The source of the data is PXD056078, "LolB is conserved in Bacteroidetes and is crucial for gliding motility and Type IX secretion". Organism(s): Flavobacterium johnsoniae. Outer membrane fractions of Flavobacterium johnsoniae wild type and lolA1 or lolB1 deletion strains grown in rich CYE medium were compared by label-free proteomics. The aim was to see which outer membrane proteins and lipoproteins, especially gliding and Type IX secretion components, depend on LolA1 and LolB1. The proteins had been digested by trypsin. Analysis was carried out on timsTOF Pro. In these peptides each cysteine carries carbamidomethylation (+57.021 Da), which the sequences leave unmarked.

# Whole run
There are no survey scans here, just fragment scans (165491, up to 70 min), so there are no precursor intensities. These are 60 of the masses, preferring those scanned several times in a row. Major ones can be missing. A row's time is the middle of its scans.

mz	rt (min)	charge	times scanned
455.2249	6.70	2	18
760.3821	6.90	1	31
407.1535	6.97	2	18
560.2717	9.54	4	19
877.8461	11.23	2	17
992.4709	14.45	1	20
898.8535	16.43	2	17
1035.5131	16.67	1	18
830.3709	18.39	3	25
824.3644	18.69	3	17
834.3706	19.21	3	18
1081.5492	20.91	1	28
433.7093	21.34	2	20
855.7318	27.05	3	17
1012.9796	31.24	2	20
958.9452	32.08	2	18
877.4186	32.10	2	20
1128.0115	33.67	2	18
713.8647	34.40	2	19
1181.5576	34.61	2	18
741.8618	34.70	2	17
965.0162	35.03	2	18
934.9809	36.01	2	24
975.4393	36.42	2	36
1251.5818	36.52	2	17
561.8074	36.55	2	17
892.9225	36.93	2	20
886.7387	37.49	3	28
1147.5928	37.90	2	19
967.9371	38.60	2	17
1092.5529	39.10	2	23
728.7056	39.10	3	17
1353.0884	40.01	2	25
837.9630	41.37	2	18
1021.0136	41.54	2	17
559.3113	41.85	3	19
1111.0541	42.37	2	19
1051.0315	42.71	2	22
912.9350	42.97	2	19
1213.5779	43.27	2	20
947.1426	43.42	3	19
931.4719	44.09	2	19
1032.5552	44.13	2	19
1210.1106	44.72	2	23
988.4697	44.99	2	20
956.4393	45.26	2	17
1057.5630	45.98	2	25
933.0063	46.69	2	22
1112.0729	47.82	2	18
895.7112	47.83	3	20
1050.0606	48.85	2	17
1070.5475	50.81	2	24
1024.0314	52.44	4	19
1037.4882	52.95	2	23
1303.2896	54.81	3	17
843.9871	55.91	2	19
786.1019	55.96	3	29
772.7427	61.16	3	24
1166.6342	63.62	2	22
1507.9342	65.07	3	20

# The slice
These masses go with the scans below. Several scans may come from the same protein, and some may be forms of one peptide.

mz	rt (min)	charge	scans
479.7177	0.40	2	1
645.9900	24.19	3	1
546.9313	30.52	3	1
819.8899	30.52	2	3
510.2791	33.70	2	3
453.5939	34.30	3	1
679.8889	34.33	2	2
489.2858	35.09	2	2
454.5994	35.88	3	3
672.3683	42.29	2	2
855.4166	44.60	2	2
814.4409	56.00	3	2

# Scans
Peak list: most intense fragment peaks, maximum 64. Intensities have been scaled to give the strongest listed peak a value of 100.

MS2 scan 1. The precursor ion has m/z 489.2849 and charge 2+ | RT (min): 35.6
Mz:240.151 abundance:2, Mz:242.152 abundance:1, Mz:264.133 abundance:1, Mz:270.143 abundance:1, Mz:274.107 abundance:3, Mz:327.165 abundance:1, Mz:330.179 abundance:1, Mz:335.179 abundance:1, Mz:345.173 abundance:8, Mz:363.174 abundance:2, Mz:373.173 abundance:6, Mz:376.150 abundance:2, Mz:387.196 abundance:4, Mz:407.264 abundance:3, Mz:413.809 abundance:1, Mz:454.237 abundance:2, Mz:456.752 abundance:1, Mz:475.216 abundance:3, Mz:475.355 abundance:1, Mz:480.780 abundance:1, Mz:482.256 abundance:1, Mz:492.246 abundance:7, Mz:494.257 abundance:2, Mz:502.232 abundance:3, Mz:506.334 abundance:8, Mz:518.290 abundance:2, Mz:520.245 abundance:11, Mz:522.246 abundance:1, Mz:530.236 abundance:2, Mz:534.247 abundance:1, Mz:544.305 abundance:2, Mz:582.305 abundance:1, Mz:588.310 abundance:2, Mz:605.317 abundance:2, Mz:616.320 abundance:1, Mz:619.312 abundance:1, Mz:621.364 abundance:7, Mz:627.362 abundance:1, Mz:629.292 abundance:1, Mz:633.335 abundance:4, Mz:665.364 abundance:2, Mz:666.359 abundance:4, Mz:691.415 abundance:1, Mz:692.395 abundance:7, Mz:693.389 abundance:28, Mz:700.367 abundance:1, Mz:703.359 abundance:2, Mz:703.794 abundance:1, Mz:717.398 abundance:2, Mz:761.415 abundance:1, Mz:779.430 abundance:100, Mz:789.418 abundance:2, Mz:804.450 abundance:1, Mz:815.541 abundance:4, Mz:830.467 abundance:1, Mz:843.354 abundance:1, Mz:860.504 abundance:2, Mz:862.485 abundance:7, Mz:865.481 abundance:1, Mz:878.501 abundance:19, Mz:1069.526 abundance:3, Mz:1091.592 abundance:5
Proposed peptide: VVSADVFLK, probability 99%
Source protein: Putative sigma-54 modulation protein (SAMN05444388_11355, A0A1M6S6X1)
Ions assigned:
Mz:240.151 abundance:2 label:?, Mz:242.152 abundance:1 label:?, Mz:264.133 abundance:1 label:?, Mz:270.143 abundance:1 label:?, Mz:274.107 abundance:3 label:?, Mz:327.165 abundance:1 label:?, Mz:330.179 abundance:1 label:?, Mz:335.179 abundance:1 label:?, Mz:345.173 abundance:8 label:?, Mz:363.174 abundance:2 label:?, Mz:373.173 abundance:6 label:int. VSAD, Mz:376.150 abundance:2 label:?, Mz:387.196 abundance:4 label:?, Mz:407.264 abundance:3 label:y3, Mz:413.809 abundance:1 label:?, Mz:454.237 abundance:2 label:b5-H2O, Mz:456.752 abundance:1 label:?, Mz:475.216 abundance:3 label:?, Mz:475.355 abundance:1 label:?, Mz:480.780 abundance:1 label:p-NH3++, Mz:482.256 abundance:1 label:?, Mz:492.246 abundance:7 label:?, Mz:494.257 abundance:2 label:?, Mz:502.232 abundance:3 label:?, Mz:506.334 abundance:8 label:y4, Mz:518.290 abundance:2 label:?, Mz:520.245 abundance:11 label:?, Mz:522.246 abundance:1 label:?, Mz:530.236 abundance:2 label:?, Mz:534.247 abundance:1 label:?, Mz:544.305 abundance:2 label:?, Mz:582.305 abundance:1 label:?, Mz:588.310 abundance:2 label:?, Mz:605.317 abundance:2 label:?, Mz:616.320 abundance:1 label:?, Mz:619.312 abundance:1 label:?, Mz:621.364 abundance:7 label:y5, Mz:627.362 abundance:1 label:?, Mz:629.292 abundance:1 label:?, Mz:633.335 abundance:4 label:?, Mz:665.364 abundance:2 label:?, Mz:666.359 abundance:4 label:?, Mz:691.415 abundance:1 label:?, Mz:692.395 abundance:7 label:y6, Mz:693.389 abundance:28 label:?, Mz:700.367 abundance:1 label:b7-H2O, Mz:703.359 abundance:2 label:?, Mz:703.794 abundance:1 label:?, Mz:717.398 abundance:2 label:?, Mz:761.415 abundance:1 label:y7-H2O, Mz:779.430 abundance:100 label:y7, Mz:789.418 abundance:2 label:?, Mz:804.450 abundance:1 label:?, Mz:815.541 abundance:4 label:?, Mz:830.467 abundance:1 label:?, Mz:843.354 abundance:1 label:?, Mz:860.504 abundance:2 label:y8-H2O, Mz:862.485 abundance:7 label:?, Mz:865.481 abundance:1 label:?, Mz:878.501 abundance:19 label:y8, Mz:1069.526 abundance:3 label:?, Mz:1091.592 abundance:5 label:?

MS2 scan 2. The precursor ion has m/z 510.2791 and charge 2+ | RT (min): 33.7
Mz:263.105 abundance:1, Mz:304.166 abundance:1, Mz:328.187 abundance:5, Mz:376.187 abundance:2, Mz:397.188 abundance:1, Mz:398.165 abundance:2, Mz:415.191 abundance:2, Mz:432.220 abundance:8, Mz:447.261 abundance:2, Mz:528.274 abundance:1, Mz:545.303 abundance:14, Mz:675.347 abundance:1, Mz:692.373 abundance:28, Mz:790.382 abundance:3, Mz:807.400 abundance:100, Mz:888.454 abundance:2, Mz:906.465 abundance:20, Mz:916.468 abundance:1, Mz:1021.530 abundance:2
Proposed peptide: LVDFIQER, probability 99%
Source protein: Putative sigma-54 modulation protein (SAMN05444388_11355, A0A1M6S6X1)
Ions assigned:
Mz:263.105 abundance:1 label:int. DF, Mz:304.166 abundance:1 label:?, Mz:328.187 abundance:5 label:b3, Mz:376.187 abundance:2 label:int. DFI, Mz:397.188 abundance:1 label:?, Mz:398.165 abundance:2 label:?, Mz:415.191 abundance:2 label:y3-NH3, Mz:432.220 abundance:8 label:y3, Mz:447.261 abundance:2 label:?, Mz:528.274 abundance:1 label:y4-NH3, Mz:545.303 abundance:14 label:y4, Mz:675.347 abundance:1 label:y5-NH3, Mz:692.373 abundance:28 label:y5, Mz:790.382 abundance:3 label:?, Mz:807.400 abundance:100 label:y6, Mz:888.454 abundance:2 label:y7-H2O, Mz:906.465 abundance:20 label:y7, Mz:916.468 abundance:1 label:?, Mz:1021.530 abundance:2 label:?

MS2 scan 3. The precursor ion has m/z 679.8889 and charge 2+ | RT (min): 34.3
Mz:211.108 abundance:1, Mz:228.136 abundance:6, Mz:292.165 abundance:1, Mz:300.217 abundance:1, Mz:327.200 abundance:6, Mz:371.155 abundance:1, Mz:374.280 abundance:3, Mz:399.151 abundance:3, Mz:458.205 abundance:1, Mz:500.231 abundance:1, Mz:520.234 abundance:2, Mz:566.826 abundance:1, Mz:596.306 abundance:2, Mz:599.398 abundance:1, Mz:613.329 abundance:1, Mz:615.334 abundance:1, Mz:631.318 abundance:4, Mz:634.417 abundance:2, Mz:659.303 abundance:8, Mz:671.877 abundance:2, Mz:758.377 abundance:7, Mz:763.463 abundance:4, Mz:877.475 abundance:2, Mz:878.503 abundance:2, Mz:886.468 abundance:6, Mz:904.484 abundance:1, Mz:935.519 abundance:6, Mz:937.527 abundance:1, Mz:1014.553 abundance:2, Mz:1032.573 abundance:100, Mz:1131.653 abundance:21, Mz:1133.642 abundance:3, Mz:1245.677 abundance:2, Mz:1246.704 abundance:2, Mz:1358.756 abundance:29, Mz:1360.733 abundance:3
Proposed peptide: INVPGDEFLVKK, probability 99%
Source protein: Putative sigma-54 modulation protein (SAMN05444388_11355, A0A1M6S6X1)
Ions assigned:
Mz:211.108 abundance:1 label:b2-NH3, Mz:228.136 abundance:6 label:b2, Mz:292.165 abundance:1 label:?, Mz:300.217 abundance:1 label:?, Mz:327.200 abundance:6 label:b3, Mz:371.155 abundance:1 label:?, Mz:374.280 abundance:3 label:y3, Mz:399.151 abundance:3 label:int. PGDE, Mz:458.205 abundance:1 label:?, Mz:500.231 abundance:1 label:?, Mz:520.234 abundance:2 label:?, Mz:566.826 abundance:1 label:?, Mz:596.306 abundance:2 label:b6, Mz:599.398 abundance:1 label:?, Mz:613.329 abundance:1 label:?, Mz:615.334 abundance:1 label:?, Mz:631.318 abundance:4 label:?, Mz:634.417 abundance:2 label:y5, Mz:659.303 abundance:8 label:int. PGDEFL, Mz:671.877 abundance:2 label:?, Mz:758.377 abundance:7 label:?, Mz:763.463 abundance:4 label:y6, Mz:877.475 abundance:2 label:?, Mz:878.503 abundance:2 label:y7, Mz:886.468 abundance:6 label:?, Mz:904.484 abundance:1 label:?, Mz:935.519 abundance:6 label:y8, Mz:937.527 abundance:1 label:?, Mz:1014.553 abundance:2 label:y9-H2O, Mz:1032.573 abundance:100 label:y9, Mz:1131.653 abundance:21 label:y10, Mz:1133.642 abundance:3 label:?, Mz:1245.677 abundance:2 label:y11, Mz:1246.704 abundance:2 label:?, Mz:1358.756 abundance:29 label:?, Mz:1360.733 abundance:3 label:?

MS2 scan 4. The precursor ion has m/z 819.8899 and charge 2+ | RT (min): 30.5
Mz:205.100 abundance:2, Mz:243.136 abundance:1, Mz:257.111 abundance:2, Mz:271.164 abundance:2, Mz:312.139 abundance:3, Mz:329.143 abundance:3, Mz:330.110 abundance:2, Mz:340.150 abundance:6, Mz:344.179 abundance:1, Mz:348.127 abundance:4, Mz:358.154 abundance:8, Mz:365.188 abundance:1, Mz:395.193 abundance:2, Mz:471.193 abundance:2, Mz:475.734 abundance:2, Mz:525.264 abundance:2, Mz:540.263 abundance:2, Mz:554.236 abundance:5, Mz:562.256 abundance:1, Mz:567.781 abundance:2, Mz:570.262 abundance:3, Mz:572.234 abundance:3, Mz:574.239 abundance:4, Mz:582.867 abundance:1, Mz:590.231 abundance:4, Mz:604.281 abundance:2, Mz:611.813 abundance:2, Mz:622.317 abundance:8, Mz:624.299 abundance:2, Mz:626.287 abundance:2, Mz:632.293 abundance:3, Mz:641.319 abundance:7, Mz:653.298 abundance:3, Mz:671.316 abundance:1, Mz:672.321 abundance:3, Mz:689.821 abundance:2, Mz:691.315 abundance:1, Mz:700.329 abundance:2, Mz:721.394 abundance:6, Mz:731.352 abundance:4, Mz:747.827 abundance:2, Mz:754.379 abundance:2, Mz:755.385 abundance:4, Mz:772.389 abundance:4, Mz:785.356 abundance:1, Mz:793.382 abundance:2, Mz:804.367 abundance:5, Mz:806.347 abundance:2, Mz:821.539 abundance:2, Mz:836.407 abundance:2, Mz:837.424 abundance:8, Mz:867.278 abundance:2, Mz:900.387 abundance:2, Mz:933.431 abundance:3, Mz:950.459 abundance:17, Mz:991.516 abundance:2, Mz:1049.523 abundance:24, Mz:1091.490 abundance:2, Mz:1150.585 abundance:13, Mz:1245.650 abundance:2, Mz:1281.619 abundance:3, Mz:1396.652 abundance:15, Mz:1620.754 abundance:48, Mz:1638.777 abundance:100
Proposed peptide: ELDMTVNDVKESMK, probability 99%
Source protein: RNA polymerase primary sigma factor (rpoD, Q5ICN4)
Ions assigned:
Mz:205.100 abundance:2 label:?, Mz:243.136 abundance:1 label:b2, Mz:257.111 abundance:2 label:?, Mz:271.164 abundance:2 label:?, Mz:312.139 abundance:3 label:?, Mz:329.143 abundance:3 label:int. VND, Mz:330.110 abundance:2 label:?, Mz:340.150 abundance:6 label:b3-H2O, Mz:344.179 abundance:1 label:?, Mz:348.127 abundance:4 label:?, Mz:358.154 abundance:8 label:b3, Mz:365.188 abundance:1 label:y3, Mz:395.193 abundance:2 label:?, Mz:471.193 abundance:2 label:b4-H2O, Mz:475.734 abundance:2 label:y8++, Mz:525.264 abundance:2 label:y9++, Mz:540.263 abundance:2 label:?, Mz:554.236 abundance:5 label:?, Mz:562.256 abundance:1 label:?, Mz:567.781 abundance:2 label:?, Mz:570.262 abundance:3 label:?, Mz:572.234 abundance:3 label:b5-H2O, Mz:574.239 abundance:4 label:?, Mz:582.867 abundance:1 label:?, Mz:590.231 abundance:4 label:?, Mz:604.281 abundance:2 label:?, Mz:611.813 abundance:2 label:?, Mz:622.317 abundance:8 label:y5, Mz:624.299 abundance:2 label:?, Mz:626.287 abundance:2 label:?, Mz:632.293 abundance:3 label:?, Mz:641.319 abundance:7 label:y11++, Mz:653.298 abundance:3 label:?, Mz:671.316 abundance:1 label:b6-H2O, Mz:672.321 abundance:3 label:b12-H2O++, Mz:689.821 abundance:2 label:y12-H2O++, Mz:691.315 abundance:1 label:?, Mz:700.329 abundance:2 label:?, Mz:721.394 abundance:6 label:y6, Mz:731.352 abundance:4 label:?, Mz:747.827 abundance:2 label:?, Mz:754.379 abundance:2 label:?, Mz:755.385 abundance:4 label:?, Mz:772.389 abundance:4 label:?, Mz:785.356 abundance:1 label:b7-H2O, Mz:793.382 abundance:2 label:?, Mz:804.367 abundance:5 label:?, Mz:806.347 abundance:2 label:?, Mz:821.539 abundance:2 label:?, Mz:836.407 abundance:2 label:y7, Mz:837.424 abundance:8 label:?, Mz:867.278 abundance:2 label:?, Mz:900.387 abundance:2 label:b8-H2O, Mz:933.431 abundance:3 label:y8-NH3, Mz:950.459 abundance:17 label:y8, Mz:991.516 abundance:2 label:?, Mz:1049.523 abundance:24 label:y9, Mz:1091.490 abundance:2 label:?, Mz:1150.585 abundance:13 label:y10, Mz:1245.650 abundance:2 label:?, Mz:1281.619 abundance:3 label:y11, Mz:1396.652 abundance:15 label:y12, Mz:1620.754 abundance:48 label:?, Mz:1638.777 abundance:100 label:p

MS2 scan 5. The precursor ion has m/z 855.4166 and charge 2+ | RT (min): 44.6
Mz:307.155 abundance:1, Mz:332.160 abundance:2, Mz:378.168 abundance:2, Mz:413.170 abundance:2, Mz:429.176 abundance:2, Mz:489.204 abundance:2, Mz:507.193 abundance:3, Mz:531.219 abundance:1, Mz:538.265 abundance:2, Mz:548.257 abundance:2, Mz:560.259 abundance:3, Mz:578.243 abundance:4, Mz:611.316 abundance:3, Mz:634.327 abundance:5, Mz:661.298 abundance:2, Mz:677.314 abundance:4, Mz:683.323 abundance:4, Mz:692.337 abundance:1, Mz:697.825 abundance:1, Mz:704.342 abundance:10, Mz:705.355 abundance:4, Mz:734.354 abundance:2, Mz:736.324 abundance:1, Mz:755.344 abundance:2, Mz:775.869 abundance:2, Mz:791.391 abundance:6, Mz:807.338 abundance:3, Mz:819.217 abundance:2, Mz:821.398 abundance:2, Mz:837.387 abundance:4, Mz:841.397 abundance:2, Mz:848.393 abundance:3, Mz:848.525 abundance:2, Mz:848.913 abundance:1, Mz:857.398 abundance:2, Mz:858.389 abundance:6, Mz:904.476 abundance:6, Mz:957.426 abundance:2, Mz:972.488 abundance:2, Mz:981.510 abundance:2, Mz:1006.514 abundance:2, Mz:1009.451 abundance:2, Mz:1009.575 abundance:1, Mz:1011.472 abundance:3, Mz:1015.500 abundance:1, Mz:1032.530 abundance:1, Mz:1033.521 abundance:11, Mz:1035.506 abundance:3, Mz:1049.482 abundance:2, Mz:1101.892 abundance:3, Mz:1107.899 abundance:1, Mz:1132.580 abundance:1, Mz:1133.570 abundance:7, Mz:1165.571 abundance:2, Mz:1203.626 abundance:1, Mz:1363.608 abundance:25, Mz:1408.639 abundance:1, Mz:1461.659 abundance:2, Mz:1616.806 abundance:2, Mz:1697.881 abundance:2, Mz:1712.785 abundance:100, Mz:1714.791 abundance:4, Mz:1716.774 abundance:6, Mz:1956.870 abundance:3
Proposed peptide: TFEEAVELSAESLER, probability 90%
Source protein: Putative sigma-54 modulation protein (SAMN05444388_11355, A0A1M6S6X1)
Ions assigned:
Mz:307.155 abundance:1 label:?, Mz:332.160 abundance:2 label:?, Mz:378.168 abundance:2 label:b3, Mz:413.170 abundance:2 label:?, Mz:429.176 abundance:2 label:?, Mz:489.204 abundance:2 label:b4-H2O, Mz:507.193 abundance:3 label:?, Mz:531.219 abundance:1 label:?, Mz:538.265 abundance:2 label:?, Mz:548.257 abundance:2 label:?, Mz:560.259 abundance:3 label:?, Mz:578.243 abundance:4 label:b5, Mz:611.316 abundance:3 label:?, Mz:634.327 abundance:5 label:?, Mz:661.298 abundance:2 label:?, Mz:677.314 abundance:4 label:b6, Mz:683.323 abundance:4 label:?, Mz:692.337 abundance:1 label:?, Mz:697.825 abundance:1 label:?, Mz:704.342 abundance:10 label:?, Mz:705.355 abundance:4 label:?, Mz:734.354 abundance:2 label:?, Mz:736.324 abundance:1 label:?, Mz:755.344 abundance:2 label:?, Mz:775.869 abundance:2 label:?, Mz:791.391 abundance:6 label:y7, Mz:807.338 abundance:3 label:?, Mz:819.217 abundance:2 label:?, Mz:821.398 abundance:2 label:?, Mz:837.387 abundance:4 label:?, Mz:841.397 abundance:2 label:?, Mz:848.393 abundance:3 label:?, Mz:848.525 abundance:2 label:?, Mz:848.913 abundance:1 label:?, Mz:857.398 abundance:2 label:?, Mz:858.389 abundance:6 label:?, Mz:904.476 abundance:6 label:y8, Mz:957.426 abundance:2 label:?, Mz:972.488 abundance:2 label:?, Mz:981.510 abundance:2 label:?, Mz:1006.514 abundance:2 label:?, Mz:1009.451 abundance:2 label:?, Mz:1009.575 abundance:1 label:?, Mz:1011.472 abundance:3 label:?, Mz:1015.500 abundance:1 label:y9-H2O, Mz:1032.530 abundance:1 label:?, Mz:1033.521 abundance:11 label:y9, Mz:1035.506 abundance:3 label:?, Mz:1049.482 abundance:2 label:?, Mz:1101.892 abundance:3 label:?, Mz:1107.899 abundance:1 label:?, Mz:1132.580 abundance:1 label:y10, Mz:1133.570 abundance:7 label:?, Mz:1165.571 abundance:2 label:?, Mz:1203.626 abundance:1 label:y11, Mz:1363.608 abundance:25 label:?, Mz:1408.639 abundance:1 label:?, Mz:1461.659 abundance:2 label:?, Mz:1616.806 abundance:2 label:?, Mz:1697.881 abundance:2 label:?, Mz:1712.785 abundance:100 label:?, Mz:1714.791 abundance:4 label:?, Mz:1716.774 abundance:6 label:?, Mz:1956.870 abundance:3 label:?

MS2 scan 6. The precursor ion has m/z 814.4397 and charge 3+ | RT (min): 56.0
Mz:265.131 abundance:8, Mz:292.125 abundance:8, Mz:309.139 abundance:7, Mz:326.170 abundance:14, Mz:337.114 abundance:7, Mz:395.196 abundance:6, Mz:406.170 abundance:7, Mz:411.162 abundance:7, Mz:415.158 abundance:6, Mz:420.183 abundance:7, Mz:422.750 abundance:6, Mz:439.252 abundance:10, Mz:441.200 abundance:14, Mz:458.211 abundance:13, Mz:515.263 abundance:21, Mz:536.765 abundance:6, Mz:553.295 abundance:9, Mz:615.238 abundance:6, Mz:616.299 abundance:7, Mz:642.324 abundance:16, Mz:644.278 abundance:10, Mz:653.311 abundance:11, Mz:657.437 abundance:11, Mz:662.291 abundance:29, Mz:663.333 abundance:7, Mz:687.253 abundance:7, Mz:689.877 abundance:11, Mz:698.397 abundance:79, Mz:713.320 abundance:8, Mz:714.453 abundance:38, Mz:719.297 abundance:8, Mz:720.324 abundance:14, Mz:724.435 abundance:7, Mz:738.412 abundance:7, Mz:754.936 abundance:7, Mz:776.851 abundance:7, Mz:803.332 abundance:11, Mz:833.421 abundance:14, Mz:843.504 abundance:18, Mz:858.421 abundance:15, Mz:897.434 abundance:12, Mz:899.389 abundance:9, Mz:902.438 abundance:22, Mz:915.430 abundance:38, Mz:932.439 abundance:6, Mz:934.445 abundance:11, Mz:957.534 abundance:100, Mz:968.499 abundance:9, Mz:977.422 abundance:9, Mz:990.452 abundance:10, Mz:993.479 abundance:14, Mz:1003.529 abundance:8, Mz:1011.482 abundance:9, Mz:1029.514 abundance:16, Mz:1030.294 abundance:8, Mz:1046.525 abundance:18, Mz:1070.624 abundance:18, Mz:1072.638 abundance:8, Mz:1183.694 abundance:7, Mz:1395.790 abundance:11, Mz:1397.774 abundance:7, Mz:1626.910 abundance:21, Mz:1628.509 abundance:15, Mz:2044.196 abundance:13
Proposed peptide: QYQNQGLTLPDLINEGNLGLIK, probability 98%
Source protein: RNA polymerase primary sigma factor (rpoD, Q5ICN4)
Ions assigned:
Mz:265.131 abundance:8 label:?, Mz:292.125 abundance:8 label:b2, Mz:309.139 abundance:7 label:?, Mz:326.170 abundance:14 label:int. LPD, Mz:337.114 abundance:7 label:?, Mz:395.196 abundance:6 label:?, Mz:406.170 abundance:7 label:int. YQN, Mz:411.162 abundance:7 label:?, Mz:415.158 abundance:6 label:int. NEGN, Mz:420.183 abundance:7 label:b3, Mz:422.750 abundance:6 label:?, Mz:439.252 abundance:10 label:int. LPDL, Mz:441.200 abundance:14 label:?, Mz:458.211 abundance:13 label:?, Mz:515.263 abundance:21 label:?, Mz:536.765 abundance:6 label:?, Mz:553.295 abundance:9 label:int. PDLIN, Mz:615.238 abundance:6 label:?, Mz:616.299 abundance:7 label:?, Mz:642.324 abundance:16 label:?, Mz:644.278 abundance:10 label:b5-H2O, Mz:653.311 abundance:11 label:?, Mz:657.437 abundance:11 label:y6, Mz:662.291 abundance:29 label:b5, Mz:663.333 abundance:7 label:?, Mz:687.253 abundance:7 label:?, Mz:689.877 abundance:11 label:y13-NH3++, Mz:698.397 abundance:79 label:y13++, Mz:713.320 abundance:8 label:?, Mz:714.453 abundance:38 label:y7, Mz:719.297 abundance:8 label:b6, Mz:720.324 abundance:14 label:?, Mz:724.435 abundance:7 label:?, Mz:738.412 abundance:7 label:?, Mz:754.936 abundance:7 label:y14++, Mz:776.851 abundance:7 label:?, Mz:803.332 abundance:11 label:?, Mz:833.421 abundance:14 label:?, Mz:843.504 abundance:18 label:y8, Mz:858.421 abundance:15 label:?, Mz:897.434 abundance:12 label:?, Mz:899.389 abundance:9 label:?, Mz:902.438 abundance:22 label:?, Mz:915.430 abundance:38 label:b8-H2O, Mz:932.439 abundance:6 label:?, Mz:934.445 abundance:11 label:?, Mz:957.534 abundance:100 label:y9, Mz:968.499 abundance:9 label:?, Mz:977.422 abundance:9 label:?, Mz:990.452 abundance:10 label:?, Mz:993.479 abundance:14 label:?, Mz:1003.529 abundance:8 label:?, Mz:1011.482 abundance:9 label:?, Mz:1029.514 abundance:16 label:b9-NH3, Mz:1030.294 abundance:8 label:?, Mz:1046.525 abundance:18 label:b9, Mz:1070.624 abundance:18 label:y10, Mz:1072.638 abundance:8 label:?, Mz:1183.694 abundance:7 label:y11, Mz:1395.790 abundance:11 label:y13, Mz:1397.774 abundance:7 label:?, Mz:1626.910 abundance:21 label:?, Mz:1628.509 abundance:15 label:?, Mz:2044.196 abundance:13 label:?

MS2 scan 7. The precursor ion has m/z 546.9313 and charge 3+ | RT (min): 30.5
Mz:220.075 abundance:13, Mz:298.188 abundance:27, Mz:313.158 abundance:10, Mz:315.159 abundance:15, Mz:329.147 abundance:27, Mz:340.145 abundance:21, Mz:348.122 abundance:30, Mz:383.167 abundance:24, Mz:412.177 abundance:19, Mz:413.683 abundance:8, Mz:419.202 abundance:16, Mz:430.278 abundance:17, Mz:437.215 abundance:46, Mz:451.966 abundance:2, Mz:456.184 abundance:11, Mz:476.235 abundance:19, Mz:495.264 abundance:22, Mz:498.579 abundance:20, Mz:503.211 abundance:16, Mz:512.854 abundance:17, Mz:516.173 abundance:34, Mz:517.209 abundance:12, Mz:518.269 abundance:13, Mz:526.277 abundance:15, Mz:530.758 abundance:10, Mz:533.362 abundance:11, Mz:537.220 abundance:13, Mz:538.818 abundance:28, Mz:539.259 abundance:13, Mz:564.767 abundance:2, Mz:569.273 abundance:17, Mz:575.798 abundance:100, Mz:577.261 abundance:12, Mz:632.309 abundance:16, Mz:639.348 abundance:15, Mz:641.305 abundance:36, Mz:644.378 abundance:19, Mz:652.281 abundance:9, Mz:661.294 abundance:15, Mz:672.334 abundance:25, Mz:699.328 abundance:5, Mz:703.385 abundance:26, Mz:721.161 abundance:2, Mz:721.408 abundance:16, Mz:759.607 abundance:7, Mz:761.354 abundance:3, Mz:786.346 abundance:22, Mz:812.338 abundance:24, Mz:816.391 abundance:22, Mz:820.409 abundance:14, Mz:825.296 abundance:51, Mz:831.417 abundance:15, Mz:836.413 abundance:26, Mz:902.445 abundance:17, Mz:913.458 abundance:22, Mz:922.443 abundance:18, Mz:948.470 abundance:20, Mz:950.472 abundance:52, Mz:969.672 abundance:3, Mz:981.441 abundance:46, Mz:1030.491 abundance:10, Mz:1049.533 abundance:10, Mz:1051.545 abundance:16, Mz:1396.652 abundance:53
Same neutral mass as scan 4, in a different charge state and at about the same time. Recurring here: that scan's y7, y8, y9, y11++ and y12.
Proposed peptide: ELDMTVNDVKESMK, probability 90%
Source protein: RNA polymerase primary sigma factor (rpoD, Q5ICN4)
Ions assigned:
Mz:220.075 abundance:13 label:?, Mz:298.188 abundance:27 label:?, Mz:313.158 abundance:10 label:?, Mz:315.159 abundance:15 label:?, Mz:329.147 abundance:27 label:int. VND, Mz:340.145 abundance:21 label:b3-H2O, Mz:348.122 abundance:30 label:int. DMT, Mz:383.167 abundance:24 label:?, Mz:412.177 abundance:19 label:?, Mz:413.683 abundance:8 label:?, Mz:419.202 abundance:16 label:?, Mz:430.278 abundance:17 label:?, Mz:437.215 abundance:46 label:?, Mz:451.966 abundance:2 label:?, Mz:456.184 abundance:11 label:?, Mz:476.235 abundance:19 label:?, Mz:495.264 abundance:22 label:?, Mz:498.579 abundance:20 label:?, Mz:503.211 abundance:16 label:?, Mz:512.854 abundance:17 label:?, Mz:516.173 abundance:34 label:?, Mz:517.209 abundance:12 label:?, Mz:518.269 abundance:13 label:?, Mz:526.277 abundance:15 label:?, Mz:530.758 abundance:10 label:?, Mz:533.362 abundance:11 label:?, Mz:537.220 abundance:13 label:?, Mz:538.818 abundance:28 label:?, Mz:539.259 abundance:13 label:?, Mz:564.767 abundance:2 label:b10-NH3++, Mz:569.273 abundance:17 label:?, Mz:575.798 abundance:100 label:y10++, Mz:577.261 abundance:12 label:?, Mz:632.309 abundance:16 label:y11-H2O++, Mz:639.348 abundance:15 label:?, Mz:641.305 abundance:36 label:y11++, Mz:644.378 abundance:19 label:?, Mz:652.281 abundance:9 label:?, Mz:661.294 abundance:15 label:?, Mz:672.334 abundance:25 label:?, Mz:699.328 abundance:5 label:?, Mz:703.385 abundance:26 label:y6-H2O, Mz:721.161 abundance:2 label:?, Mz:721.408 abundance:16 label:?, Mz:759.607 abundance:7 label:?, Mz:761.354 abundance:3 label:?, Mz:786.346 abundance:22 label:b7-NH3, Mz:812.338 abundance:24 label:?, Mz:816.391 abundance:22 label:?, Mz:820.409 abundance:14 label:?, Mz:825.296 abundance:51 label:?, Mz:831.417 abundance:15 label:?, Mz:836.413 abundance:26 label:y7, Mz:902.445 abundance:17 label:?, Mz:913.458 abundance:22 label:?, Mz:922.443 abundance:18 label:?, Mz:948.470 abundance:20 label:?, Mz:950.472 abundance:52 label:y8, Mz:969.672 abundance:3 label:?, Mz:981.441 abundance:46 label:?, Mz:1030.491 abundance:10 label:?, Mz:1049.533 abundance:10 label:y9, Mz:1051.545 abundance:16 label:?, Mz:1396.652 abundance:53 label:y12

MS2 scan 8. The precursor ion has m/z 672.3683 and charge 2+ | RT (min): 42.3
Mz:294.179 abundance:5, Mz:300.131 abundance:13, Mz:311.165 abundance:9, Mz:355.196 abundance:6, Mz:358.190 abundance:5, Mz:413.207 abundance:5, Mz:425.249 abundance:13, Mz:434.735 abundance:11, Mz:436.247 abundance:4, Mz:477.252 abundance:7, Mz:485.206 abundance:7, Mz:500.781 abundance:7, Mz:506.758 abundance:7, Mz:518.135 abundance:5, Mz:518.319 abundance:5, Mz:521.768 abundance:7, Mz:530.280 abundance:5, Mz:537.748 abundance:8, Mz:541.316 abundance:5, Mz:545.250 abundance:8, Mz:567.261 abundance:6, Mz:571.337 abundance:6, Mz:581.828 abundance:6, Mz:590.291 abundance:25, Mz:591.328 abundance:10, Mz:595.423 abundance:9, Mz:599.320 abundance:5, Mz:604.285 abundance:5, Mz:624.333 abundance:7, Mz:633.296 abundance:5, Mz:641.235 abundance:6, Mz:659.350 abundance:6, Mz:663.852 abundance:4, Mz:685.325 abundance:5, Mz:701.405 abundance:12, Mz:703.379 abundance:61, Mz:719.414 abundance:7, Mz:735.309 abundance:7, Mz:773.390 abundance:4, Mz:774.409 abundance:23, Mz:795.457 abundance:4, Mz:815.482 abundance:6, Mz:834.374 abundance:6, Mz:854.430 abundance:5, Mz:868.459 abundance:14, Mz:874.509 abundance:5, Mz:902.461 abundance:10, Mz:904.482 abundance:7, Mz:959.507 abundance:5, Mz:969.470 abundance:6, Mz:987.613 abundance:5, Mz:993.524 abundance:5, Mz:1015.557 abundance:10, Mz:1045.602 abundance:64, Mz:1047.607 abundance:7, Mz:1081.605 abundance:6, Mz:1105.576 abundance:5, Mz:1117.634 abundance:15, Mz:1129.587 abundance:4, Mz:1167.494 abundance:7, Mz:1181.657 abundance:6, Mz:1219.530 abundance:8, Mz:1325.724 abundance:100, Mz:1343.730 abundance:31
Proposed peptide: QSILQALAEQSR, probability 90%
Source protein: RNA polymerase primary sigma factor (rpoD, Q5ICN4)
Ions assigned:
Mz:294.179 abundance:5 label:?, Mz:300.131 abundance:13 label:?, Mz:311.165 abundance:9 label:?, Mz:355.196 abundance:6 label:?, Mz:358.190 abundance:5 label:?, Mz:413.207 abundance:5 label:?, Mz:425.249 abundance:13 label:?, Mz:434.735 abundance:11 label:?, Mz:436.247 abundance:4 label:?, Mz:477.252 abundance:7 label:?, Mz:485.206 abundance:7 label:?, Mz:500.781 abundance:7 label:?, Mz:506.758 abundance:7 label:?, Mz:518.135 abundance:5 label:?, Mz:518.319 abundance:5 label:?, Mz:521.768 abundance:7 label:?, Mz:530.280 abundance:5 label:?, Mz:537.748 abundance:8 label:?, Mz:541.316 abundance:5 label:?, Mz:545.250 abundance:8 label:?, Mz:567.261 abundance:6 label:?, Mz:571.337 abundance:6 label:?, Mz:581.828 abundance:6 label:?, Mz:590.291 abundance:25 label:y5, Mz:591.328 abundance:10 label:?, Mz:595.423 abundance:9 label:?, Mz:599.320 abundance:5 label:?, Mz:604.285 abundance:5 label:?, Mz:624.333 abundance:7 label:b6-NH3, Mz:633.296 abundance:5 label:?, Mz:641.235 abundance:6 label:?, Mz:659.350 abundance:6 label:?, Mz:663.852 abundance:4 label:p-NH3++, Mz:685.325 abundance:5 label:?, Mz:701.405 abundance:12 label:?, Mz:703.379 abundance:61 label:y6, Mz:719.414 abundance:7 label:?, Mz:735.309 abundance:7 label:?, Mz:773.390 abundance:4 label:?, Mz:774.409 abundance:23 label:y7, Mz:795.457 abundance:4 label:?, Mz:815.482 abundance:6 label:?, Mz:834.374 abundance:6 label:?, Mz:854.430 abundance:5 label:?, Mz:868.459 abundance:14 label:?, Mz:874.509 abundance:5 label:?, Mz:902.461 abundance:10 label:y8, Mz:904.482 abundance:7 label:?, Mz:959.507 abundance:5 label:?, Mz:969.470 abundance:6 label:?, Mz:987.613 abundance:5 label:?, Mz:993.524 abundance:5 label:?, Mz:1015.557 abundance:10 label:y9, Mz:1045.602 abundance:64 label:?, Mz:1047.607 abundance:7 label:?, Mz:1081.605 abundance:6 label:?, Mz:1105.576 abundance:5 label:?, Mz:1117.634 abundance:15 label:?, Mz:1129.587 abundance:4 label:?, Mz:1167.494 abundance:7 label:?, Mz:1181.657 abundance:6 label:?, Mz:1219.530 abundance:8 label:?, Mz:1325.724 abundance:100 label:?, Mz:1343.730 abundance:31 label:p

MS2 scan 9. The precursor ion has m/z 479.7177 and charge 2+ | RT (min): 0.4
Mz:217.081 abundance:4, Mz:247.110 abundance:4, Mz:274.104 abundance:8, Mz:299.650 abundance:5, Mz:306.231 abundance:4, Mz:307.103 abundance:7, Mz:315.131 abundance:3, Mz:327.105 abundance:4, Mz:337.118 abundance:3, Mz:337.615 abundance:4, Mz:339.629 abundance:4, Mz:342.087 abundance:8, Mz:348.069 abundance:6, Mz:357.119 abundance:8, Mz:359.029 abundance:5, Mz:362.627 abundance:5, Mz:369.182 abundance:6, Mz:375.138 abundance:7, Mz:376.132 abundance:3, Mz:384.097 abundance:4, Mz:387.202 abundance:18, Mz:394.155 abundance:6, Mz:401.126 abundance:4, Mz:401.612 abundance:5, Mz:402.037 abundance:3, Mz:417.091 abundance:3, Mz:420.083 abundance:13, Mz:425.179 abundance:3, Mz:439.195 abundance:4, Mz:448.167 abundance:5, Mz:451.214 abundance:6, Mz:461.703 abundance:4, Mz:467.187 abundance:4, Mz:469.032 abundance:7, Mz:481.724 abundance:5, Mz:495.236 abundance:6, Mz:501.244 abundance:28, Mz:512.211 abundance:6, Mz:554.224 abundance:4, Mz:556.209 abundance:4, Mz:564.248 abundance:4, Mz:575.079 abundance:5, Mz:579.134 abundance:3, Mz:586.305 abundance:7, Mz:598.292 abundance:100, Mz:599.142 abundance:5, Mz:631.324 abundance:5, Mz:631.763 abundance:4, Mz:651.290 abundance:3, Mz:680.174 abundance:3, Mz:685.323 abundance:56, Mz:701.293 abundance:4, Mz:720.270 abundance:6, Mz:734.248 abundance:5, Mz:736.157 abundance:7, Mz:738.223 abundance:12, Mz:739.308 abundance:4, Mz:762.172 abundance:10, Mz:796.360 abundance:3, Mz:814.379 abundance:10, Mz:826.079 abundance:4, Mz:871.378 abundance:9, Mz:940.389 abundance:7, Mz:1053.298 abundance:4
Proposed peptide: SGESPNPDR, probability 99%
Source protein: RNA polymerase primary sigma factor (rpoD, Q5ICN4)
Ions assigned:
Mz:217.081 abundance:4 label:int. ES, Mz:247.110 abundance:4 label:?, Mz:274.104 abundance:8 label:b3, Mz:299.650 abundance:5 label:y5++, Mz:306.231 abundance:4 label:?, Mz:307.103 abundance:7 label:?, Mz:315.131 abundance:3 label:?, Mz:327.105 abundance:4 label:?, Mz:337.118 abundance:3 label:?, Mz:337.615 abundance:4 label:?, Mz:339.629 abundance:4 label:?, Mz:342.087 abundance:8 label:?, Mz:348.069 abundance:6 label:?, Mz:357.119 abundance:8 label:?, Mz:359.029 abundance:5 label:?, Mz:362.627 abundance:5 label:?, Mz:369.182 abundance:6 label:y3-H2O, Mz:375.138 abundance:7 label:?, Mz:376.132 abundance:3 label:?, Mz:384.097 abundance:4 label:?, Mz:387.202 abundance:18 label:y3, Mz:394.155 abundance:6 label:?, Mz:401.126 abundance:4 label:?, Mz:401.612 abundance:5 label:?, Mz:402.037 abundance:3 label:?, Mz:417.091 abundance:3 label:?, Mz:420.083 abundance:13 label:?, Mz:425.179 abundance:3 label:?, Mz:439.195 abundance:4 label:?, Mz:448.167 abundance:5 label:?, Mz:451.214 abundance:6 label:?, Mz:461.703 abundance:4 label:?, Mz:467.187 abundance:4 label:?, Mz:469.032 abundance:7 label:?, Mz:481.724 abundance:5 label:?, Mz:495.236 abundance:6 label:?, Mz:501.244 abundance:28 label:y4, Mz:512.211 abundance:6 label:?, Mz:554.224 abundance:4 label:b6-H2O, Mz:556.209 abundance:4 label:?, Mz:564.248 abundance:4 label:?, Mz:575.079 abundance:5 label:?, Mz:579.134 abundance:3 label:?, Mz:586.305 abundance:7 label:?, Mz:598.292 abundance:100 label:y5, Mz:599.142 abundance:5 label:?, Mz:631.324 abundance:5 label:?, Mz:631.763 abundance:4 label:?, Mz:651.290 abundance:3 label:?, Mz:680.174 abundance:3 label:?, Mz:685.323 abundance:56 label:y6, Mz:701.293 abundance:4 label:?, Mz:720.270 abundance:6 label:?, Mz:734.248 abundance:5 label:?, Mz:736.157 abundance:7 label:?, Mz:738.223 abundance:12 label:?, Mz:739.308 abundance:4 label:?, Mz:762.172 abundance:10 label:?, Mz:796.360 abundance:3 label:y7-H2O, Mz:814.379 abundance:10 label:y7, Mz:826.079 abundance:4 label:?, Mz:871.378 abundance:9 label:y8, Mz:940.389 abundance:7 label:?, Mz:1053.298 abundance:4 label:?

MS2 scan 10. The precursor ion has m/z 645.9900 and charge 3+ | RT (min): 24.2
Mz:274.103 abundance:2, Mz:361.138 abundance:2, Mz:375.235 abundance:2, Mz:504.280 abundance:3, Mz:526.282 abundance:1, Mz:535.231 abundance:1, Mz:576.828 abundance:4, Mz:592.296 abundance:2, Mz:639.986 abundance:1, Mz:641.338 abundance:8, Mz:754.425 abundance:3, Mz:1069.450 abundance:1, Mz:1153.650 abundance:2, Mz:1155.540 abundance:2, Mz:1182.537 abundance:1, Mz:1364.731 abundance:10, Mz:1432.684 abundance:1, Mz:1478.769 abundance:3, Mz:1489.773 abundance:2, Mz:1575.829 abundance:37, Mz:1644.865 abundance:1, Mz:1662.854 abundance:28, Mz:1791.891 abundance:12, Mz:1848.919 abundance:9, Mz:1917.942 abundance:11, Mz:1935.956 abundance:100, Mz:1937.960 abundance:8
Against scan 9, this peptide measures about 977.53 Da heavier. Shared peaks include scan 9's b3. Shifted by that mass: that scan's y3 to 1364.731 (y11 here), y4 to 1478.769 (y12 here), y5 to 1575.829 (y13 here), y6 to 1662.854 (y14 here), y7 to 1791.891 (y15 here).
Proposed peptide: SGESPNPDRELIHESLR, probability 99%
Source protein: RNA polymerase primary sigma factor (rpoD, Q5ICN4)
Ions assigned:
Mz:274.103 abundance:2 label:b3, Mz:361.138 abundance:2 label:b4, Mz:375.235 abundance:2 label:y3, Mz:504.280 abundance:3 label:y4, Mz:526.282 abundance:1 label:?, Mz:535.231 abundance:1 label:b10++, Mz:576.828 abundance:4 label:y9++, Mz:592.296 abundance:2 label:?, Mz:639.986 abundance:1 label:p-H2O+++, Mz:641.338 abundance:8 label:y5, Mz:754.425 abundance:3 label:y6, Mz:1069.450 abundance:1 label:b10, Mz:1153.650 abundance:2 label:?, Mz:1155.540 abundance:2 label:?, Mz:1182.537 abundance:1 label:b11, Mz:1364.731 abundance:10 label:y11, Mz:1432.684 abundance:1 label:b13, Mz:1478.769 abundance:3 label:y12, Mz:1489.773 abundance:2 label:?, Mz:1575.829 abundance:37 label:y13, Mz:1644.865 abundance:1 label:?, Mz:1662.854 abundance:28 label:y14, Mz:1791.891 abundance:12 label:y15, Mz:1848.919 abundance:9 label:y16, Mz:1917.942 abundance:11 label:?, Mz:1935.956 abundance:100 label:p, Mz:1937.960 abundance:8 label:?

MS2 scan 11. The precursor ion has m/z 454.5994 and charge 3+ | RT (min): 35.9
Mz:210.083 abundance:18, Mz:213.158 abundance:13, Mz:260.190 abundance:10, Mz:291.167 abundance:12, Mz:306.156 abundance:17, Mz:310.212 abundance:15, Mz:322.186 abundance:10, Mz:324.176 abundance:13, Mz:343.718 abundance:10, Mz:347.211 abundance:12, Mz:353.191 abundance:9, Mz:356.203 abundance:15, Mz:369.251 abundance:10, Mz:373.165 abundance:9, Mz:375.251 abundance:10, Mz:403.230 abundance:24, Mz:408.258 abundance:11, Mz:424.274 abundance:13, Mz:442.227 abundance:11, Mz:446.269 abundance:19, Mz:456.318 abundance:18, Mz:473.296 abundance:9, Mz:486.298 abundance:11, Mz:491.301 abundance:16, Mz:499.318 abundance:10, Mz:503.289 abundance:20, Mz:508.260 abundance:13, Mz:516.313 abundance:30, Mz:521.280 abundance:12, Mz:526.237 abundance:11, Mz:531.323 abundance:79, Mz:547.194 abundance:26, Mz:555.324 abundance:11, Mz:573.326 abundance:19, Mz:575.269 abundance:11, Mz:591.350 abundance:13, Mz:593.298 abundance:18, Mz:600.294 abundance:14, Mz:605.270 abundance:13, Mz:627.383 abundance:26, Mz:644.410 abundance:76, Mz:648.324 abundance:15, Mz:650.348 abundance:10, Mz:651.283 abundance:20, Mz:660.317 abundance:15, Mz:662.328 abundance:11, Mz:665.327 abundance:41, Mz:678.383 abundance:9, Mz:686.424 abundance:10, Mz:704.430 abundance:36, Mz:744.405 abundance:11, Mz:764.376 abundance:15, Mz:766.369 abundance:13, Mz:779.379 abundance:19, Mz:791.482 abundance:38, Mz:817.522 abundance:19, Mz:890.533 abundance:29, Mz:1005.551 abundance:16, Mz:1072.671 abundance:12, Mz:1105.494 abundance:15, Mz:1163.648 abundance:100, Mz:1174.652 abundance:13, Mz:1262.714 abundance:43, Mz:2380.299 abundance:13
Relative to scan 1, the neutral mass is about 384.22 Da heavier. Shifted by that mass: scan 1's y3 to 791.482 (y6 here), y7 to 1163.648 (y10 here), y8 to 1262.714 (y11 here).
Proposed peptide: VVSADVFLKVER, probability 99%
Source protein: Putative sigma-54 modulation protein (SAMN05444388_11355, A0A1M6S6X1)
Ions assigned:
Mz:210.083 abundance:18 label:?, Mz:213.158 abundance:13 label:?, Mz:260.190 abundance:10 label:?, Mz:291.167 abundance:12 label:?, Mz:306.156 abundance:17 label:?, Mz:310.212 abundance:15 label:?, Mz:322.186 abundance:10 label:?, Mz:324.176 abundance:13 label:?, Mz:343.718 abundance:10 label:?, Mz:347.211 abundance:12 label:?, Mz:353.191 abundance:9 label:?, Mz:356.203 abundance:15 label:?, Mz:369.251 abundance:10 label:?, Mz:373.165 abundance:9 label:?, Mz:375.251 abundance:10 label:?, Mz:403.230 abundance:24 label:y3, Mz:408.258 abundance:11 label:?, Mz:424.274 abundance:13 label:?, Mz:442.227 abundance:11 label:?, Mz:446.269 abundance:19 label:?, Mz:456.318 abundance:18 label:?, Mz:473.296 abundance:9 label:?, Mz:486.298 abundance:11 label:?, Mz:491.301 abundance:16 label:?, Mz:499.318 abundance:10 label:?, Mz:503.289 abundance:20 label:y8++, Mz:508.260 abundance:13 label:?, Mz:516.313 abundance:30 label:?, Mz:521.280 abundance:12 label:?, Mz:526.237 abundance:11 label:?, Mz:531.323 abundance:79 label:y4, Mz:547.194 abundance:26 label:?, Mz:555.324 abundance:11 label:?, Mz:573.326 abundance:19 label:y10-H2O++, Mz:575.269 abundance:11 label:?, Mz:591.350 abundance:13 label:?, Mz:593.298 abundance:18 label:?, Mz:600.294 abundance:14 label:?, Mz:605.270 abundance:13 label:?, Mz:627.383 abundance:26 label:y5-NH3, Mz:644.410 abundance:76 label:y5, Mz:648.324 abundance:15 label:?, Mz:650.348 abundance:10 label:?, Mz:651.283 abundance:20 label:?, Mz:660.317 abundance:15 label:?, Mz:662.328 abundance:11 label:?, Mz:665.327 abundance:41 label:?, Mz:678.383 abundance:9 label:?, Mz:686.424 abundance:10 label:?, Mz:704.430 abundance:36 label:?, Mz:744.405 abundance:11 label:?, Mz:764.376 abundance:15 label:?, Mz:766.369 abundance:13 label:?, Mz:779.379 abundance:19 label:?, Mz:791.482 abundance:38 label:y6, Mz:817.522 abundance:19 label:?, Mz:890.533 abundance:29 label:y7, Mz:1005.551 abundance:16 label:?, Mz:1072.671 abundance:12 label:?, Mz:1105.494 abundance:15 label:?, Mz:1163.648 abundance:100 label:y10, Mz:1174.652 abundance:13 label:?, Mz:1262.714 abundance:43 label:y11, Mz:2380.299 abundance:13 label:?

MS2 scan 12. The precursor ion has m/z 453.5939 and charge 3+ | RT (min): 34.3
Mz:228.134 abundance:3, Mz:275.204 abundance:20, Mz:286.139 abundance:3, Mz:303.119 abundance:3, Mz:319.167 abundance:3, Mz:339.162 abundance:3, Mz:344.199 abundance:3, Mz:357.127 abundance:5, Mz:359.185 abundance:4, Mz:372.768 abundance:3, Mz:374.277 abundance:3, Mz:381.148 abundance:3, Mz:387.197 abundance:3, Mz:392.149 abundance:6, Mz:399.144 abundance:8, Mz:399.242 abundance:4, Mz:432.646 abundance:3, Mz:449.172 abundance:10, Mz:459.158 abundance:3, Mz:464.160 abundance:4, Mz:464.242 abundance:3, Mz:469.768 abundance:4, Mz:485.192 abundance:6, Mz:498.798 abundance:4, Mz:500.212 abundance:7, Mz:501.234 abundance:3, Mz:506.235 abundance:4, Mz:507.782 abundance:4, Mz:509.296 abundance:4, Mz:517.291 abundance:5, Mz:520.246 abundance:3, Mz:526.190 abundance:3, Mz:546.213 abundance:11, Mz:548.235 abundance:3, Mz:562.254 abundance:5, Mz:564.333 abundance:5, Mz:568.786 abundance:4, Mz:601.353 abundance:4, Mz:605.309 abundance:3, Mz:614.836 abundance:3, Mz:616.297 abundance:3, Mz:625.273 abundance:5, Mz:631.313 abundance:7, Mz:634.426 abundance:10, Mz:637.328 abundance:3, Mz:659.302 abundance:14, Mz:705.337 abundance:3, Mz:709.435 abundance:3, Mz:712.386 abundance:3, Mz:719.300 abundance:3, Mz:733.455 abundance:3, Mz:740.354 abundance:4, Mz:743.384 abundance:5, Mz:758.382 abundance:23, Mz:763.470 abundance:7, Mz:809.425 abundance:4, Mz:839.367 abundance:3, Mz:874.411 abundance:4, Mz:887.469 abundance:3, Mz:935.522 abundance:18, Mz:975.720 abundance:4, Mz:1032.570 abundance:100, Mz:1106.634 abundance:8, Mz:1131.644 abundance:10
Same neutral mass as scan 3, at another charge and at about the same time. Shared peaks include that scan's b2, y3, y5, y6, y8, y9 and y10.
Proposed peptide: INVPGDEFLVKK, probability 99%
Source protein: Putative sigma-54 modulation protein (SAMN05444388_11355, A0A1M6S6X1)
Ions assigned:
Mz:228.134 abundance:3 label:b2, Mz:275.204 abundance:20 label:y2, Mz:286.139 abundance:3 label:?, Mz:303.119 abundance:3 label:?, Mz:319.167 abundance:3 label:?, Mz:339.162 abundance:3 label:?, Mz:344.199 abundance:3 label:?, Mz:357.127 abundance:5 label:?, Mz:359.185 abundance:4 label:?, Mz:372.768 abundance:3 label:?, Mz:374.277 abundance:3 label:y3, Mz:381.148 abundance:3 label:?, Mz:387.197 abundance:3 label:?, Mz:392.149 abundance:6 label:?, Mz:399.144 abundance:8 label:?, Mz:399.242 abundance:4 label:?, Mz:432.646 abundance:3 label:?, Mz:449.172 abundance:10 label:?, Mz:459.158 abundance:3 label:?, Mz:464.160 abundance:4 label:?, Mz:464.242 abundance:3 label:b5-NH3, Mz:469.768 abundance:4 label:?, Mz:485.192 abundance:6 label:?, Mz:498.798 abundance:4 label:?, Mz:500.212 abundance:7 label:?, Mz:501.234 abundance:3 label:?, Mz:506.235 abundance:4 label:?, Mz:507.782 abundance:4 label:y9-H2O++, Mz:509.296 abundance:4 label:?, Mz:517.291 abundance:5 label:?, Mz:520.246 abundance:3 label:?, Mz:526.190 abundance:3 label:?, Mz:546.213 abundance:11 label:?, Mz:548.235 abundance:3 label:?, Mz:562.254 abundance:5 label:?, Mz:564.333 abundance:5 label:?, Mz:568.786 abundance:4 label:?, Mz:601.353 abundance:4 label:?, Mz:605.309 abundance:3 label:?, Mz:614.836 abundance:3 label:y11-NH3++, Mz:616.297 abundance:3 label:?, Mz:625.273 abundance:5 label:?, Mz:631.313 abundance:7 label:?, Mz:634.426 abundance:10 label:y5, Mz:637.328 abundance:3 label:?, Mz:659.302 abundance:14 label:int. PGDEFL, Mz:705.337 abundance:3 label:?, Mz:709.435 abundance:3 label:?, Mz:712.386 abundance:3 label:?, Mz:719.300 abundance:3 label:?, Mz:733.455 abundance:3 label:?, Mz:740.354 abundance:4 label:?, Mz:743.384 abundance:5 label:?, Mz:758.382 abundance:23 label:?, Mz:763.470 abundance:7 label:y6, Mz:809.425 abundance:4 label:?, Mz:839.367 abundance:3 label:?, Mz:874.411 abundance:4 label:?, Mz:887.469 abundance:3 label:?, Mz:935.522 abundance:18 label:y8, Mz:975.720 abundance:4 label:?, Mz:1032.570 abundance:100 label:y9, Mz:1106.634 abundance:8 label:?, Mz:1131.644 abundance:10 label:y10

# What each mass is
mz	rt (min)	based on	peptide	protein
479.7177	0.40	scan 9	SGESPNPDR	rpoD
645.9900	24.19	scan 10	SGESPNPDRELIHESLR	rpoD
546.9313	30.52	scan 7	ELDMTVNDVKESMK	rpoD
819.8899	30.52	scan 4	ELDMTVNDVKESMK	rpoD
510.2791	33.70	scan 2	LVDFIQER	Putative sigma-54 modulation protein (A0A1M6S6X1)
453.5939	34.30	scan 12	INVPGDEFLVKK	Putative sigma-54 modulation protein (A0A1M6S6X1)
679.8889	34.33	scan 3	INVPGDEFLVKK	Putative sigma-54 modulation protein (A0A1M6S6X1)
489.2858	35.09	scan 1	VVSADVFLK	Putative sigma-54 modulation protein (A0A1M6S6X1)
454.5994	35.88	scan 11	VVSADVFLKVER	Putative sigma-54 modulation protein (A0A1M6S6X1)
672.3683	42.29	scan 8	QSILQALAEQSR	rpoD
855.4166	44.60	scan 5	TFEEAVELSAESLER	Putative sigma-54 modulation protein (A0A1M6S6X1)
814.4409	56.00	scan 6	QYQNQGLTLPDLINEGNLGLIK	rpoD

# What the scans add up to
- Scans 1, 2, 3, 5, 11 and 12: 5 peptides of Putative sigma-54 modulation protein (SAMN05444388_11355, A0A1M6S6X1). These scans cover residues 16-23, 34-45, 58-69 and 73-87 of its 100 residues.
- Scans 4, 6, 7, 8, 9 and 10: 5 peptides of RNA polymerase primary sigma factor (rpoD, Q5ICN4). These scans cover residues 68-89, 112-123, 161-174 and 200-216 of its 287 residues.